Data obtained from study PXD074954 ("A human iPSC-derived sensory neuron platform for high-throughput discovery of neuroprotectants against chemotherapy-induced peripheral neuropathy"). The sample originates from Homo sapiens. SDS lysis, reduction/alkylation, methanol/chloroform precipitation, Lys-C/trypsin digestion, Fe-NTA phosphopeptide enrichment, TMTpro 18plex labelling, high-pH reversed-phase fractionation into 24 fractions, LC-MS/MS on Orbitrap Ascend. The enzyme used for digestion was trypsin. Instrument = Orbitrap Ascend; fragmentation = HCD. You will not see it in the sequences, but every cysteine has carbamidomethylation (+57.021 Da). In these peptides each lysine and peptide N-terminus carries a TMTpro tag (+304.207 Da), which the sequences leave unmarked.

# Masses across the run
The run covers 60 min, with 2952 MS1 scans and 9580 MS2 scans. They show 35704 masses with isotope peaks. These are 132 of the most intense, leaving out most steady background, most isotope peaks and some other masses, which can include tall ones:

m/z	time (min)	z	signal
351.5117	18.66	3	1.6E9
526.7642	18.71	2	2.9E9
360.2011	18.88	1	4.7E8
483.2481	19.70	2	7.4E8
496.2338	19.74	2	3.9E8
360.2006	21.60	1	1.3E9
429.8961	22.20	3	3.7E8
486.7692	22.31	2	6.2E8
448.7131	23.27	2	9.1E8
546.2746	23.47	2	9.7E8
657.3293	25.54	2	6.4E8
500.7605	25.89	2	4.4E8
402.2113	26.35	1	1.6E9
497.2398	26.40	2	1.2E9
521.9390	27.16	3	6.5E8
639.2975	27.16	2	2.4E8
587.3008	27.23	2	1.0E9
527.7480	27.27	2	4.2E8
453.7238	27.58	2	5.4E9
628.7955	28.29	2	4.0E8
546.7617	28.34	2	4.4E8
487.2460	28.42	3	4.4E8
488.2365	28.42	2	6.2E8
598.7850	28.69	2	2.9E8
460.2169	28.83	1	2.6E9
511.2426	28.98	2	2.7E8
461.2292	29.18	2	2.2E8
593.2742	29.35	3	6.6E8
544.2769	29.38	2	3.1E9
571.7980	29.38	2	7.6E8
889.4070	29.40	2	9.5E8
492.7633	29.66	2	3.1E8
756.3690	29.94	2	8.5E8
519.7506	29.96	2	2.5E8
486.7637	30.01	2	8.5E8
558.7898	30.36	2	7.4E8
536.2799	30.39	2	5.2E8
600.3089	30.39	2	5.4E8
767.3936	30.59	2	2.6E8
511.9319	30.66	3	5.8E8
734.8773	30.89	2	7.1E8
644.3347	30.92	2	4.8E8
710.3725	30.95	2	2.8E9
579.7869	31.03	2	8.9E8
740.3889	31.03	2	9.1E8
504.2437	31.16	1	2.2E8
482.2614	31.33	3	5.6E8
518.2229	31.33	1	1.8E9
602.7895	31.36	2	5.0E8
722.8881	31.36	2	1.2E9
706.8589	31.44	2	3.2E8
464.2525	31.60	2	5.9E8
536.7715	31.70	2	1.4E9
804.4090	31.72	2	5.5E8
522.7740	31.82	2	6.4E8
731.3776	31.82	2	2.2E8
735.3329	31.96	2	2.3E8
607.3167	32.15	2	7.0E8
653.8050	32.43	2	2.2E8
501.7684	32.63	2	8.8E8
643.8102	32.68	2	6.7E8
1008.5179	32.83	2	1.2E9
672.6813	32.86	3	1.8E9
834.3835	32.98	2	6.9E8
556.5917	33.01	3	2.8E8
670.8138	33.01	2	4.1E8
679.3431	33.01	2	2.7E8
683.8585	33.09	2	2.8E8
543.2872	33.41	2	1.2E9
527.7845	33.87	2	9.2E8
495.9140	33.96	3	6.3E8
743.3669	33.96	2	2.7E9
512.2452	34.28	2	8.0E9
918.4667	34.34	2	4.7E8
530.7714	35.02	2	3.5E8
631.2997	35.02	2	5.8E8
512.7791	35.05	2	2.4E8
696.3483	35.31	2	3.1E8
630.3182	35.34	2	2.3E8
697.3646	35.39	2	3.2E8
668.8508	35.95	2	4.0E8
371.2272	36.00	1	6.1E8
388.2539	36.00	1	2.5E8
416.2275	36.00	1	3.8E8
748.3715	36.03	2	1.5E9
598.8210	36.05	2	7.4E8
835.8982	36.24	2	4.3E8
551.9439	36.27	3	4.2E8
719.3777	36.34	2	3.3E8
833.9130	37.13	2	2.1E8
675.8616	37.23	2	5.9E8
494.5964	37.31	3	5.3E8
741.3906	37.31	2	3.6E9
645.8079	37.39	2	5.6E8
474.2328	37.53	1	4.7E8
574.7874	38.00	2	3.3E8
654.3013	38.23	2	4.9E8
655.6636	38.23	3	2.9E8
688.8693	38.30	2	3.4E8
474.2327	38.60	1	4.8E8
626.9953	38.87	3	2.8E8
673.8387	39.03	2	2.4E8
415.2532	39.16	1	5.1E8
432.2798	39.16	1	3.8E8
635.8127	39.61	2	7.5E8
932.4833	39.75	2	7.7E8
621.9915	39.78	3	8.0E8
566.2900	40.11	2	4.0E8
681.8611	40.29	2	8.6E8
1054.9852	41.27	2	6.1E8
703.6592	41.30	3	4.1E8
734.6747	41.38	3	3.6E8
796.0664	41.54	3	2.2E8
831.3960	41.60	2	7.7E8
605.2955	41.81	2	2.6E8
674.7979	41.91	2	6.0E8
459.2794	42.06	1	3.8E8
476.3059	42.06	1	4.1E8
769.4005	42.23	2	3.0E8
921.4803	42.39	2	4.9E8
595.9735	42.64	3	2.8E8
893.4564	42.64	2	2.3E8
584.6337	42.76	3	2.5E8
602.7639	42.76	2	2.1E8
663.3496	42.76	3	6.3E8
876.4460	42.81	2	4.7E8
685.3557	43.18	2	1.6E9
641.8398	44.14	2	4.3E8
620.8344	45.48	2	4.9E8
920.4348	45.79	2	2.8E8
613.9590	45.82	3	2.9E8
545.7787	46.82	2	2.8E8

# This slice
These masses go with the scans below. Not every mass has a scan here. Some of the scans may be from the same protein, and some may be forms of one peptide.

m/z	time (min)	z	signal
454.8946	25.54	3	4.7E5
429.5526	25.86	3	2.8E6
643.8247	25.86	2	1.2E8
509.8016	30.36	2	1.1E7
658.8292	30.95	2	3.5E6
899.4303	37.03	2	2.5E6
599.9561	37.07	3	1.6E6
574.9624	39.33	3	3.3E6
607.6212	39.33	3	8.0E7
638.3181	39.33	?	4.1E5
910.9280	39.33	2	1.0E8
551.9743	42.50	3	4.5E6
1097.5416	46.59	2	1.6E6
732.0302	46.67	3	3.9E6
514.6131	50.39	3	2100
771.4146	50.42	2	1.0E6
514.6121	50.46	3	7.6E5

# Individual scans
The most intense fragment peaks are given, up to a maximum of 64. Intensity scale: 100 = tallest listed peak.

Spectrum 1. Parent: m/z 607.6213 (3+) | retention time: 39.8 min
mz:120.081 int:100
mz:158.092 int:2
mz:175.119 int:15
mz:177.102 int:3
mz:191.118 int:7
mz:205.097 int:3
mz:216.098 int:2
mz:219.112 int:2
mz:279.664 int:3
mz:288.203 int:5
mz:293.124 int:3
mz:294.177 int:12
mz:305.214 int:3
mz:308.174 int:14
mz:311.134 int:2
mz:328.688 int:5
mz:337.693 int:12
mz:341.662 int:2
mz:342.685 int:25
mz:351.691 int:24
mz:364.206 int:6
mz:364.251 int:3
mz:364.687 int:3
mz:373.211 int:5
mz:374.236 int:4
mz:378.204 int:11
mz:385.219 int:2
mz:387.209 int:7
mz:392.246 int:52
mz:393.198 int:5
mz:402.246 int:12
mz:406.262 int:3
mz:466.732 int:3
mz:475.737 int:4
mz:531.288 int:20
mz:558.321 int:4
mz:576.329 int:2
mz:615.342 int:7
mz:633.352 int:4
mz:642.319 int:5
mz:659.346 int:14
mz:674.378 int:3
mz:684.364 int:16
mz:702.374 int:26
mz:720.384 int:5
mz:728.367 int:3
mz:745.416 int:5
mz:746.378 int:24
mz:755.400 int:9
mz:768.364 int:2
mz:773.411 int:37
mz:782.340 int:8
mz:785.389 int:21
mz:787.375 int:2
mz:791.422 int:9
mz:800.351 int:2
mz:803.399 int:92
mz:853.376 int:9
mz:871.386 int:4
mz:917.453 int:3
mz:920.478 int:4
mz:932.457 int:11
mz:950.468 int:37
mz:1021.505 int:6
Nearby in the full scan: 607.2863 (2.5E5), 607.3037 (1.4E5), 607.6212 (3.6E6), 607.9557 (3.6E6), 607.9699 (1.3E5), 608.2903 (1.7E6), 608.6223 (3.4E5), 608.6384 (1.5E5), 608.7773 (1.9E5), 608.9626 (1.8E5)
Likeliest peptide: SPS[Phospho]GSAFGSQENLR
Confidence: 85%
Close rivals: S[Phospho]PSGSAFGSQENLR, 10%; SPSGS[Phospho]AFGSQENLR, 5%
These differ only in where the modification sits.
Source protein: Dedicator of cytokinesis protein 7 (DOCK7, Q96N67)
Annotation for the first candidate:
mz,ion
120.081,imm(F)
803.399,y7
392.246,b1
950.468,y8
773.411,b6-H3PO4
702.374,b5-H3PO4
746.378,y6
785.389,y7-H2O
531.288,y4
175.119,y1
659.346,y5
402.246,y3
932.457,y8-H2O
853.376,b6-H2O
782.340,b5-H2O
615.342,b4-H3PO4
191.118,internal-AF-CO
1021.505,y9
288.203,y2
393.198,y7-H2O²⁺
642.319,y5-NH3
871.386,b6
558.321,b3-H3PO4
920.478,b7-H3PO4
475.737,y8²⁺
728.367,y6-H2O
205.097,internal-FG
466.732,y8-H2O²⁺
305.214,cleaved tag
364.251,a1
364.687,y6-H2O²⁺
177.102,internal-FG-CO
158.092,y1-NH3
216.098,internal-SQ
800.351,b5
385.219,y3-NH3
219.112,internal-AF

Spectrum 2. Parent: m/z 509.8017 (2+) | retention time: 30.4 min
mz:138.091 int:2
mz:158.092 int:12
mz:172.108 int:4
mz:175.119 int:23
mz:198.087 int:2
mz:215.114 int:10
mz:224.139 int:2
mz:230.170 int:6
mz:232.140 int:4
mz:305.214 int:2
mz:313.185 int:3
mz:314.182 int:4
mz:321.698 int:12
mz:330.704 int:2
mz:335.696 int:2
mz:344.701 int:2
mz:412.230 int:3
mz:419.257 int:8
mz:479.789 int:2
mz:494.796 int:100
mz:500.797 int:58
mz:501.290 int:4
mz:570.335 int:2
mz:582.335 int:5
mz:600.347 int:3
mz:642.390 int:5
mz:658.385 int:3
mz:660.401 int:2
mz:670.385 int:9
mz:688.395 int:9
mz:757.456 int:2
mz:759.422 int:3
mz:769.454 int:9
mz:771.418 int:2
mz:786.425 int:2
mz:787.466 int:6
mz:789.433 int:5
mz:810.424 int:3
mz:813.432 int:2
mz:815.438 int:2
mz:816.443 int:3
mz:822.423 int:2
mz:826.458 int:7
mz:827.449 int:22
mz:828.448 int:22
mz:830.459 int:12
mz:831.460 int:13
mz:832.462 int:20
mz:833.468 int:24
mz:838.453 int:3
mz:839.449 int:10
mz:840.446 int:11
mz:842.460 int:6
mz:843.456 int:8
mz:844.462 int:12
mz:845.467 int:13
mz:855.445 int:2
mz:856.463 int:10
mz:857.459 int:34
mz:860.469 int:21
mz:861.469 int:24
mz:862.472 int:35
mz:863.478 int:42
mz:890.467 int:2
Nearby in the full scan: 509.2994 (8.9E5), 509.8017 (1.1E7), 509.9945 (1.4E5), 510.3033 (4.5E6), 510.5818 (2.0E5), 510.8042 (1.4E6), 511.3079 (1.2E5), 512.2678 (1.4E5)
Likeliest peptide: NSS[Dehydrated]IVGR
Confidence: 45%
Close rivals: NS[Dehydrated]SIVGR, 45%
These differ only in where the modification sits.
Source protein: Dedicator of cytokinesis protein 7 (DOCK7, Q96N67) (or a close relative)
Annotation for the first candidate:
mz,ion
500.797,parent-H2O²⁺
175.119,y1
158.092,y1-NH3
215.114,y2-NH3
688.395,b4
670.385,b4-H2O
769.454,b5-H2O
419.257,b1
787.466,b5
582.335,y6-H2O
501.290,parent-NH3²⁺
314.182,y3-NH3
232.140,y2
600.347,y6
660.401,a4
305.214,cleaved tag

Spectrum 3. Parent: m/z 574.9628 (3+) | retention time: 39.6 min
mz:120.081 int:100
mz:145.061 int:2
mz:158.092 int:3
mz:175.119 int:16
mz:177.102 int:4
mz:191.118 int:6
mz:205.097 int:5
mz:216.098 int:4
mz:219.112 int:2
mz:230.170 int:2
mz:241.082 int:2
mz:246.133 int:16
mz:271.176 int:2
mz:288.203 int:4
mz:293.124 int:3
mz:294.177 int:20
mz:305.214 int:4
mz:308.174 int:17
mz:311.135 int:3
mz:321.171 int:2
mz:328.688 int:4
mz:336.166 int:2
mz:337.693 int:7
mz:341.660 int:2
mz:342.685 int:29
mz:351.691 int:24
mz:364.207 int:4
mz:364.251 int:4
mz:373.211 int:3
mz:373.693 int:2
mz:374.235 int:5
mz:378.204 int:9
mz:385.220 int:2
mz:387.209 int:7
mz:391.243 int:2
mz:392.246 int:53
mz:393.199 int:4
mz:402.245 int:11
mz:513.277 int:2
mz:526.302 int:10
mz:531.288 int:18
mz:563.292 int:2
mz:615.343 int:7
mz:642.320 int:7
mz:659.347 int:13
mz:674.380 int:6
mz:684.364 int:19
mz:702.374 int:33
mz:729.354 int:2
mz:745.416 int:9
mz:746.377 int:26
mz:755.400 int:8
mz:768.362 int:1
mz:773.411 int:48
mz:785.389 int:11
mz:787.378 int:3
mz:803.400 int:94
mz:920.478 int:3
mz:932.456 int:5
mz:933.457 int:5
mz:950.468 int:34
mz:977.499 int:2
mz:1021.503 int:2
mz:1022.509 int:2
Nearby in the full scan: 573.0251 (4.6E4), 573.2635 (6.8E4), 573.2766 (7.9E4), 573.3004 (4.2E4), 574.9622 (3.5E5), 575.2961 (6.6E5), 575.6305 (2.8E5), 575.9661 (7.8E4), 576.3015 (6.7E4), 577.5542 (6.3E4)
Compared with scan 1, this peptide measures about 97.98 Da lighter. Shared peaks include scan 1's y2, y3, y4, y5, y6, y7, y8 and y9. Shifted by that mass: that scan's b5 to 702.374, b6 to 773.411.
Likeliest peptide: SPS[Dehydrated]GSAFGSQENLR
Confidence: 75%
Close rivals: SPSGS[Dehydrated]AFGSQENLR, 10%
These differ only in where the modification sits.
Source protein: Dedicator of cytokinesis protein 7 (DOCK7, Q96N67)
Annotation for the first candidate:
mz,ion
120.081,imm(F)
803.400,y7
392.246,b1
773.411,b6
950.468,y8
702.374,b5
746.377,y6
684.364,b5-H2O
531.288,y4
175.119,y1
659.347,y5
785.389,y7-H2O
402.245,y3
745.416,a6
755.400,b6-H2O
615.343,b4
642.320,y5-NH3
674.380,a5
191.118,internal-AF-CO
933.457,y8-H2O isotope
932.456,y8-H2O
205.097,internal-FG
305.214,cleaved tag
393.199,y7-H2O²⁺
364.251,a1
177.102,internal-FG-CO
288.203,y2
216.098,internal-SQ
920.478,b7
311.135,internal-PS[Dehydrated]GS
158.092,y1-NH3
385.220,y3-NH3
1022.509,y9 isotope
1021.503,y9
513.277,y4-H2O
729.354,y6-NH3
373.693,y6²⁺
271.176,y2-NH3
145.061,internal-GS
219.112,internal-AF
321.171,y5-H2O²⁺
977.499,b8

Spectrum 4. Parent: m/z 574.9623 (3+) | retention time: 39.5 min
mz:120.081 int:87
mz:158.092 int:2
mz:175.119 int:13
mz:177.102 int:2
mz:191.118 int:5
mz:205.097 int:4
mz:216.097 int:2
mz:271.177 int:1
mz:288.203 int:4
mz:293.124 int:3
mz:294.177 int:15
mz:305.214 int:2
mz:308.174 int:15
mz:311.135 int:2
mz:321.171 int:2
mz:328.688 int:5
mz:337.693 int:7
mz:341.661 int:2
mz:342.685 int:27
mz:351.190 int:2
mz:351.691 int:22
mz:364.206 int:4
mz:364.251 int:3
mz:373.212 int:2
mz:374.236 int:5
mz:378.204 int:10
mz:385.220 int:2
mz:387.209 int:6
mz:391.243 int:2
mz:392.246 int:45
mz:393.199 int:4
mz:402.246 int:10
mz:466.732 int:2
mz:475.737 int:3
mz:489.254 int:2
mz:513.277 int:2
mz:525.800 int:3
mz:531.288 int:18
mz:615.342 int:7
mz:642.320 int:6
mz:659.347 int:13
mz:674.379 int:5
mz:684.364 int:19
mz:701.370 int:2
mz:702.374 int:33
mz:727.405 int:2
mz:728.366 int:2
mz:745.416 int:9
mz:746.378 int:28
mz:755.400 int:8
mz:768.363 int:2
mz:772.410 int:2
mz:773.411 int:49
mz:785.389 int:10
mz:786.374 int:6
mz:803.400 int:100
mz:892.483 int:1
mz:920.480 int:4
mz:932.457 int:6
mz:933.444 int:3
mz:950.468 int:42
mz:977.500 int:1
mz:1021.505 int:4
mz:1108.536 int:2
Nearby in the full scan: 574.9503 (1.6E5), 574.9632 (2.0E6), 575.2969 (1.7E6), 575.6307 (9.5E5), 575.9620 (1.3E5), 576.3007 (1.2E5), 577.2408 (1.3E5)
Compared with scan 1, the neutral mass is about 97.98 Da lighter. Recurring here: scan 1's y3, y4, y5, y6, y7, y8, y8²⁺ and y9. Shifted by that mass: scan 1's b5 to 702.374, b6 to 773.411.
Likeliest peptide: SPS[Dehydrated]GSAFGSQENLR
Confidence: 80%
Source protein: Dedicator of cytokinesis protein 7 (DOCK7, Q96N67), if the peptide is right
Annotation:
mz,ion
803.400,y7
120.081,imm(F)
773.411,b6
392.246,b1
950.468,y8
702.374,b5
746.378,y6
684.364,b5-H2O
531.288,y4
659.347,y5
175.119,y1
402.246,y3
785.389,y7-H2O
745.416,a6
755.400,b6-H2O
615.342,b4
786.374,y7-NH3
642.320,y5-NH3
932.457,y8-H2O
674.379,a5
1021.505,y9
920.480,b7
288.203,y2
393.199,y7-H2O²⁺
205.097,internal-FG
364.251,a1
933.444,y8-NH3
475.737,y8²⁺
311.135,internal-PS[Dehydrated]GS
385.220,y3-NH3
216.097,internal-SQ
158.092,y1-NH3
321.171,y5-H2O²⁺
177.102,internal-FG-CO
305.214,cleaved tag
466.732,y8-H2O²⁺
728.366,y6-H2O
1108.536,y10
513.277,y4-H2O
977.500,b8
271.177,y2-NH3
892.483,a7

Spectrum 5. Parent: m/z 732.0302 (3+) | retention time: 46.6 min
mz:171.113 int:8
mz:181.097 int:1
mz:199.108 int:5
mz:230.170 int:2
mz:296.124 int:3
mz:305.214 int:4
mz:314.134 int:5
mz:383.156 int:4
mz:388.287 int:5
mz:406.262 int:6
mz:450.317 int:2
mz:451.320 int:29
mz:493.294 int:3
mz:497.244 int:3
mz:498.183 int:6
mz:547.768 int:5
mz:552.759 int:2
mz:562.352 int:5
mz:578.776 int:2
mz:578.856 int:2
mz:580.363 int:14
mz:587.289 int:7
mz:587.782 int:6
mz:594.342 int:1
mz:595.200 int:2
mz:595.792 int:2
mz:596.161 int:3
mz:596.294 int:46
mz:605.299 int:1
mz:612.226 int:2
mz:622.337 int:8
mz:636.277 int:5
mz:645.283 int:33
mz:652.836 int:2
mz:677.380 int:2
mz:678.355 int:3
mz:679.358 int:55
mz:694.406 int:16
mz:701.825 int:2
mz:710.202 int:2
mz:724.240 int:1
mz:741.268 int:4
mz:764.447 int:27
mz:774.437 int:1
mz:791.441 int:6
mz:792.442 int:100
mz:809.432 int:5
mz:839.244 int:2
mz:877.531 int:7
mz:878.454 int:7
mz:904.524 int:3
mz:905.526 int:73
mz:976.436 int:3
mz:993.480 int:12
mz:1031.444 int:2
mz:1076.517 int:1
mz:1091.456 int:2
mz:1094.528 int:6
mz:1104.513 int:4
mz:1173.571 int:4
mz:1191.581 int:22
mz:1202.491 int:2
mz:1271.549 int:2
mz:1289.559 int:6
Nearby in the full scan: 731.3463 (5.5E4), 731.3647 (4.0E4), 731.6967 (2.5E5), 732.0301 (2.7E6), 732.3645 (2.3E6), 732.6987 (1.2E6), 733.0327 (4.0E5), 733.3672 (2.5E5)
Likeliest peptide: TSEGIIPTDS[Phospho]DNEK
Confidence: 99%
Source protein: Phosphatidylinositol 3,4,5-trisphosphate-dependent Rac exchanger 2 protein (PREX2, Q70Z35)
Annotation:
mz,ion
792.442,b5
905.526,b6
679.358,b4
596.294,y8-H3PO4²⁺
645.283,y8²⁺
451.320,y1
764.447,a5
1191.581,y8-H3PO4
694.406,y3
580.363,y2
993.480,y6-H3PO4
622.337,b3
171.113,internal-GI
878.454,y5-H3PO4
877.531,a6
1094.528,y7-H3PO4
1289.559,y8
406.262,b1
809.432,y4
547.768,y7-H3PO4²⁺
199.108,internal-PT
636.277,y8-H2O²⁺
562.352,y2-H2O
314.134,internal-PTD
305.214,cleaved tag
497.244,y6-H3PO4²⁺
296.124,internal-PTD-H2O
976.436,y5
493.294,b2
596.161,internal-PTDS[Phospho]D
701.825,y9²⁺
1091.456,y6
677.380,y3-NH3
652.836,y9-H3PO4²⁺
1271.549,y8-H2O
710.202,internal-PTDS[Phospho]DN
594.342,a3
181.097,internal-PT-H2O
774.437,b5-H2O

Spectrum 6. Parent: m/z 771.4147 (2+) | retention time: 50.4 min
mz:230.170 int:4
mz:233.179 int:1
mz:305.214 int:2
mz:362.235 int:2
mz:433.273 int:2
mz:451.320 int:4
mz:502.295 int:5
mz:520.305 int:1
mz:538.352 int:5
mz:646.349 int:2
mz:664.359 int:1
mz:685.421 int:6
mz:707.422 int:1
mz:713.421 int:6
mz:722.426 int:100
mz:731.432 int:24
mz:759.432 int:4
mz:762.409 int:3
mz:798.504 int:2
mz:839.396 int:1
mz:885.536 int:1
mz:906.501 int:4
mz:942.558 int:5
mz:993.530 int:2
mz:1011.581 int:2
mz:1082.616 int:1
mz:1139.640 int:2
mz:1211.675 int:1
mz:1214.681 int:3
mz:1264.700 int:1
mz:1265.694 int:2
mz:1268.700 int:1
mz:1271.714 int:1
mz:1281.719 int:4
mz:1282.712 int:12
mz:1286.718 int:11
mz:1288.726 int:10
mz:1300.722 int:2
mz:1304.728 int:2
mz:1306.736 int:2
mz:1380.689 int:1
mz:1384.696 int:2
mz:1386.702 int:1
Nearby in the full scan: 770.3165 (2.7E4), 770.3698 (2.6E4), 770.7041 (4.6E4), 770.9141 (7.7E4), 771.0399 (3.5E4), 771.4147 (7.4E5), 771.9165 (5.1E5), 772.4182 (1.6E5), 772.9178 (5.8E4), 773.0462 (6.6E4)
Likeliest peptide: GAS[Phospho]GSIFSK
Confidence: 98%
Source protein: Serine/threonine-protein kinase MARK2 (MARK2, Q7KZI7)
Annotation:
mz,ion
722.426,parent-H3PO4²⁺
685.421,y3
942.558,y6
502.295,b3-H3PO4
538.352,y2
451.320,y1
906.501,b7-H3PO4
759.432,b6-H3PO4
762.409,parent-H2O²⁺
646.349,b5-H3PO4
362.235,b1
798.504,y4
433.273,b2
305.214,cleaved tag
1011.581,y7-H3PO4
993.530,b8-H3PO4
1082.616,y8-H3PO4
885.536,y5
839.396,b6-H2O

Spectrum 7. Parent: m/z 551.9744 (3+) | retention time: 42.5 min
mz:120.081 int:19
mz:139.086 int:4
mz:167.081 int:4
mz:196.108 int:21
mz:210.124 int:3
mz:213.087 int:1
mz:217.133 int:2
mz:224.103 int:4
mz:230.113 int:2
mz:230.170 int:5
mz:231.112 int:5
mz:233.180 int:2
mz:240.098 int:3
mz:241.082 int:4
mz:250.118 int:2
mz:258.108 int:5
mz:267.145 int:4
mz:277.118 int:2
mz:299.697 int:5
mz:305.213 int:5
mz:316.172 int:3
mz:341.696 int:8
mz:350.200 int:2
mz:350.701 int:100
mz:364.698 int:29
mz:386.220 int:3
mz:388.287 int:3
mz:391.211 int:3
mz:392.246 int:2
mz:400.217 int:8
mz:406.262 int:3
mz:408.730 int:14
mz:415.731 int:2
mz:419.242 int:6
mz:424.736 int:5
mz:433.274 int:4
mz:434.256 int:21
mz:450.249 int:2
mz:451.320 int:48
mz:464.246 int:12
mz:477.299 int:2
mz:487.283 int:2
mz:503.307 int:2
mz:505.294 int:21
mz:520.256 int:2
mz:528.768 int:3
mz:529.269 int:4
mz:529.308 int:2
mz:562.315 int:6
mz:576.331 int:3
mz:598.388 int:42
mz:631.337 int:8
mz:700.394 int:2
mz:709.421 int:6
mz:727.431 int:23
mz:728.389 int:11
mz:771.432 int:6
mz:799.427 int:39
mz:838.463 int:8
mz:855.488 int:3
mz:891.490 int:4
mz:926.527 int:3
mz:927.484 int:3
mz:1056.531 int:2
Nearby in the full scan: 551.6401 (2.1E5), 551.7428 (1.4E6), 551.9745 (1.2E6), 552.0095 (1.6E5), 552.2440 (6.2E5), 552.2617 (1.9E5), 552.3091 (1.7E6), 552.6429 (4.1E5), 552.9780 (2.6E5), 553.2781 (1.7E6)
Likeliest peptide: EAGS[Dehydrated]PAQEFK
Confidence: 90%
Source protein: Protein PRRC2B (PRRC2B, Q5JSZ5)
Annotation:
mz,ion
451.320,y1
598.388,y2
799.427,b6
727.431,y3
434.256,b1
505.294,b2
120.081,imm(F)
728.389,b5
838.463,y4-NH3
631.337,b4
709.421,y3-H2O
562.315,b3
771.432,a6
419.242,y4-H2O²⁺
258.108,internal-QE
299.697,y2²⁺
305.213,cleaved tag
167.081,internal-S[Dehydrated]P
139.086,internal-S[Dehydrated]P-CO
224.103,internal-GS[Dehydrated]P
240.098,internal-QE-H2O
926.527,y5
855.488,y4
927.484,b7
406.262,a1
1056.531,b8
230.113,internal-QE-CO
700.394,a5
477.299,a2
277.118,internal-EF
487.283,b2-H2O

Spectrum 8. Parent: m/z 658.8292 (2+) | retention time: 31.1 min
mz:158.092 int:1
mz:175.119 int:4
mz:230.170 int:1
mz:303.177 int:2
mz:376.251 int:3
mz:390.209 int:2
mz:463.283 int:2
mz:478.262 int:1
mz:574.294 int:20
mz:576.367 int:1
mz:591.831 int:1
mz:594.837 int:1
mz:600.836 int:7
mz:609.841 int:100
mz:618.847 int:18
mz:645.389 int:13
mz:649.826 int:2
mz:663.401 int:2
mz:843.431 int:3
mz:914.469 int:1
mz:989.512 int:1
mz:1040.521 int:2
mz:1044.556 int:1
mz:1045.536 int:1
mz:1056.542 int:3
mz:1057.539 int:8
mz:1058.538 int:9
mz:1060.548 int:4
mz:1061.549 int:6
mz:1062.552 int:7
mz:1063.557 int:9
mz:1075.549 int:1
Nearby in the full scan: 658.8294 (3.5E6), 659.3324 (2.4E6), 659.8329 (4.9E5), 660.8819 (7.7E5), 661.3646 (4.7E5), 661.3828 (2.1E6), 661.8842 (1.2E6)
Likeliest peptide: ASIS[Phospho]PSSGAR
Confidence: 98%
Source protein: Zinc finger protein 101 (ZNF101, Q8IZC7)
Annotation:
mz,ion
609.841,parent-H3PO4²⁺
574.294,y6
645.389,b4-H3PO4
175.119,y1
376.251,b1
843.431,y9-H3PO4
649.826,parent-H2O²⁺
463.283,b2
303.177,y3
390.209,y4
1044.556,b9-H3PO4
158.092,y1-NH3
576.367,b3

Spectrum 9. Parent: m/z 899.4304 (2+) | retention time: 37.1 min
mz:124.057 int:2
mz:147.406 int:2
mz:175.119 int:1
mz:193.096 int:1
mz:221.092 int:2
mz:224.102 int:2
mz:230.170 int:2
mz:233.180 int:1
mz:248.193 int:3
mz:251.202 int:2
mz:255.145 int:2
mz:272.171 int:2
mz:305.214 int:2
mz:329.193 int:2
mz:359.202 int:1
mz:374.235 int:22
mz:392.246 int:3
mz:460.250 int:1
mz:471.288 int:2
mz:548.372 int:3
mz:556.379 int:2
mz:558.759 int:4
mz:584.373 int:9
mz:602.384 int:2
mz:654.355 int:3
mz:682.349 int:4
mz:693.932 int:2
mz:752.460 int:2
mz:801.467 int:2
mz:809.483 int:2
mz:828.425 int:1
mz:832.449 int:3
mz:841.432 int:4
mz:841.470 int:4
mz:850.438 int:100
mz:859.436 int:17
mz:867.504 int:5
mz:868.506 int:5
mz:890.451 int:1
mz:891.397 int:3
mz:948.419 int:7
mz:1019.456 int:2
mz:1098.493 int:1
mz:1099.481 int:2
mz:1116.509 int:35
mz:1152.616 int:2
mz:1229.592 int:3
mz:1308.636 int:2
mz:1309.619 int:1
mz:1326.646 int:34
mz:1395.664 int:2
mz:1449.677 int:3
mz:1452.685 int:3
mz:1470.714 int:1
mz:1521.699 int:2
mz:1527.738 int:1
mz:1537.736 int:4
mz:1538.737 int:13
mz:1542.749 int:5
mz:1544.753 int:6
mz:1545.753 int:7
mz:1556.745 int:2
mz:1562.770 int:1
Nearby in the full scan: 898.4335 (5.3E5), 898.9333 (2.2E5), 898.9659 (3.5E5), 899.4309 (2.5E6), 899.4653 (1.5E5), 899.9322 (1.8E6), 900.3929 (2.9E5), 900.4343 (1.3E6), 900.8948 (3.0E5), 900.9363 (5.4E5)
Likeliest peptide: S[Phospho]PLPAGPSSCTSPR
Confidence: 99%
Source protein: Isoform 2 of Synaptopodin (SYNPO, Q8N3V7-2)
Annotation:
mz,ion
850.438,b5
1116.509,y11
1326.646,y13
584.373,b3-H3PO4
948.419,y9
558.759,y11²⁺
682.349,b3
891.397,y8
654.355,a3
1229.592,y12
1099.481,y11-NH3
1019.456,y10
255.145,y2-NH3
305.214,cleaved tag
752.460,b5-H3PO4
471.288,b2-H3PO4
272.171,y2
1308.636,y13-H2O
809.483,b6-H3PO4
175.119,y1
1098.493,y11-H2O
359.202,y3
460.250,y4
1309.619,y13-NH3

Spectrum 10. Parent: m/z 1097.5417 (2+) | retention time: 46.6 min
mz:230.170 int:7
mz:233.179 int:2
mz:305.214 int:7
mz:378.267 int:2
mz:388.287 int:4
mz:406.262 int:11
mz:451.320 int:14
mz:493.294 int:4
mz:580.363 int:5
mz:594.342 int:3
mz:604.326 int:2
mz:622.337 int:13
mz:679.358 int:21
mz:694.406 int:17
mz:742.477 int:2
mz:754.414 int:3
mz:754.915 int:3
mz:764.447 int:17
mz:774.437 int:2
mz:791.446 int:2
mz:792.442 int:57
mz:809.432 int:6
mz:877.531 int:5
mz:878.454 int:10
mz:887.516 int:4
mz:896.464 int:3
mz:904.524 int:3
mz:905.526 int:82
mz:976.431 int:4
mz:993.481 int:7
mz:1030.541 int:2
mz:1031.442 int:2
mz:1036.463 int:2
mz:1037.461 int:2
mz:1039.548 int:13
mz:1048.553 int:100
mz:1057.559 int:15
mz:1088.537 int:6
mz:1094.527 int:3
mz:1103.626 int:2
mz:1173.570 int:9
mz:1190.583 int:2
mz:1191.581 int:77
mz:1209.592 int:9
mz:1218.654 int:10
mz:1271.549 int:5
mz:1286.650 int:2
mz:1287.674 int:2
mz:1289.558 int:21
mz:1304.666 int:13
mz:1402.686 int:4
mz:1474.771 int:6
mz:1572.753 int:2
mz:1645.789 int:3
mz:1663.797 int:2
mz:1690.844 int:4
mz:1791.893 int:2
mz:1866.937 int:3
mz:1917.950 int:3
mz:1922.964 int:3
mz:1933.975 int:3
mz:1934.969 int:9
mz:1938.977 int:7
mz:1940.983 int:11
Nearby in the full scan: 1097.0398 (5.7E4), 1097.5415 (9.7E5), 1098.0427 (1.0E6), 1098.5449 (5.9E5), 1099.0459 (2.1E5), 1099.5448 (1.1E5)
Same neutral mass as scan 5, at another charge and at about the same time. The peaks in common include that scan's b5, b6, y1, y2, y3, y4, y5 and y8.
Likeliest peptide: TSEGIIPTDS[Phospho]DNEK
Confidence: 99%
Source protein: Phosphatidylinositol 3,4,5-trisphosphate-dependent Rac exchanger 2 protein (PREX2, Q70Z35)
Annotation:
mz,ion
1048.553,parent-H3PO4²⁺
905.526,b6
1191.581,y8-H3PO4
792.442,b5
1289.558,y8
679.358,b4
694.406,y3
764.447,a5
451.320,y1
1304.666,y9-H3PO4
622.337,b3
406.262,b1
878.454,y5-H3PO4
1218.654,b9
305.214,cleaved tag
993.481,y6-H3PO4
1088.537,parent-H2O²⁺
1474.771,y11-H3PO4
809.432,y4
877.531,a6
580.363,y2
1271.549,y8-H2O
976.431,y5
493.294,b2
1690.844,y13-H3PO4
887.516,b6-H2O
1094.527,y7-H3PO4
1645.789,b13-H3PO4
594.342,a3
1103.626,b8
1287.674,b10-H3PO4
1572.753,y11
604.326,b3-H2O
774.437,b5-H2O
378.267,a1

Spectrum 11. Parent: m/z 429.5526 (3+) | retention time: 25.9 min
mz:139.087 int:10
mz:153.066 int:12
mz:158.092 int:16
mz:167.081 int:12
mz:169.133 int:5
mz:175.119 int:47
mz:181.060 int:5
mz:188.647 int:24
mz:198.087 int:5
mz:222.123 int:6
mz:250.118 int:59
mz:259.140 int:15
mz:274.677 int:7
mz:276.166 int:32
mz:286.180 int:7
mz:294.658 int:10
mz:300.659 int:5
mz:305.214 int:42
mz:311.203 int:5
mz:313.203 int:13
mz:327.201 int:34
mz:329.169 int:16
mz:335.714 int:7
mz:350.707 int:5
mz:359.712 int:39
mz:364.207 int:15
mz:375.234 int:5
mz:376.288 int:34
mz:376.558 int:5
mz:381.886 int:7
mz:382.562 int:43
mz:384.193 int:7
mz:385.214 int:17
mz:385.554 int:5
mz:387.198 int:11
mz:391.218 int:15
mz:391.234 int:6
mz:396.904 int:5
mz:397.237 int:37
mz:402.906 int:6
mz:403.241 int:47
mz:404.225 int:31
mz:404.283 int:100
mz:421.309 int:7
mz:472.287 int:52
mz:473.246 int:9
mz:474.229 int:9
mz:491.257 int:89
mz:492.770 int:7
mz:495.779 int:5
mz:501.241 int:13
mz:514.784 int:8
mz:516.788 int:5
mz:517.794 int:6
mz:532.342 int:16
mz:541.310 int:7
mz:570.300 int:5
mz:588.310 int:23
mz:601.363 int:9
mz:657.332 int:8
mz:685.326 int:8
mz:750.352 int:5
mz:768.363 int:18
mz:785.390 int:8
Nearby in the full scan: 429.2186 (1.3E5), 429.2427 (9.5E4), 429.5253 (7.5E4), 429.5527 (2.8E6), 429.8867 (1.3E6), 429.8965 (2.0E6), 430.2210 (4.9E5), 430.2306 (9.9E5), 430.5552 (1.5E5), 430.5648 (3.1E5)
Likeliest peptide: VQS[Phospho]PSQTR
Confidence: 99%
Source protein: Nucleosome-remodeling factor subunit BPTF (BPTF, Q12830)
Annotation:
mz,ion
404.283,b1
491.257,y4
175.119,y1
305.214,cleaved tag
376.288,a1
276.166,y2
404.225,y3
588.310,y5
532.342,b2
329.169,y6-H3PO4²⁺
158.092,y1-NH3
259.140,y2-NH3
387.198,y3-NH3
294.658,y5²⁺
474.229,y4-NH3
601.363,b3-H3PO4
473.246,y4-H2O
785.390,y7-H3PO4
657.332,y6-H3PO4
570.300,y5-H2O

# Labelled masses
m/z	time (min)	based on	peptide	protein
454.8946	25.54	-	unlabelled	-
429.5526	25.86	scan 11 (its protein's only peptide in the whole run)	VQS[Phospho]PSQTR	BPTF (rests on one peptide)
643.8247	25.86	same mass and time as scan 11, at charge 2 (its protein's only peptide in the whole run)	VQS[Phospho]PSQTR	BPTF (rests on one peptide)
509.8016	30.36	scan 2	NSS[Dehydrated]IVGR (site uncertain)	DOCK7 (or a close relative)
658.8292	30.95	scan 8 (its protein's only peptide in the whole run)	ASIS[Phospho]PSSGAR	ZNF101 (rests on one peptide)
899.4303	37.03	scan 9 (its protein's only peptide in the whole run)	S[Phospho]PLPAGPSSCTSPR	SYNPO (rests on one peptide)
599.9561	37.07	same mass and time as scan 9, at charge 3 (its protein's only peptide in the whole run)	S[Phospho]PLPAGPSSCTSPR	SYNPO (rests on one peptide)
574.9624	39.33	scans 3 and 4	SPS[Dehydrated]GSAFGSQENLR (uncertain)	DOCK7, if the peptide is right
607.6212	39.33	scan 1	SPS[Phospho]GSAFGSQENLR (site uncertain)	DOCK7
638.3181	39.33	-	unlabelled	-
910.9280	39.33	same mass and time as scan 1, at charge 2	SPS[Phospho]GSAFGSQENLR (site uncertain)	DOCK7
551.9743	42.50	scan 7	EAGS[Dehydrated]PAQEFK	PRRC2B
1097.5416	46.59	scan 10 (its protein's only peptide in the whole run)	TSEGIIPTDS[Phospho]DNEK	PREX2 (rests on one peptide)
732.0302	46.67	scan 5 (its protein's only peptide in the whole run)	TSEGIIPTDS[Phospho]DNEK	PREX2 (rests on one peptide)
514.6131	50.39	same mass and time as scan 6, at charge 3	GAS[Phospho]GSIFSK	MARK2
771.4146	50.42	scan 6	GAS[Phospho]GSIFSK	MARK2
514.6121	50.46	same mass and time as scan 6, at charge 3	GAS[Phospho]GSIFSK	MARK2

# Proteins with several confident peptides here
- Scans 1, 2 and 3: 2 peptides of Dedicator of cytokinesis protein 7 (DOCK7, Q96N67). These scans cover residues 438-444 and 1430-1443 of its 2140 residues. 1 of the peptides could also come from a close relative. Scan 4 may belong here too.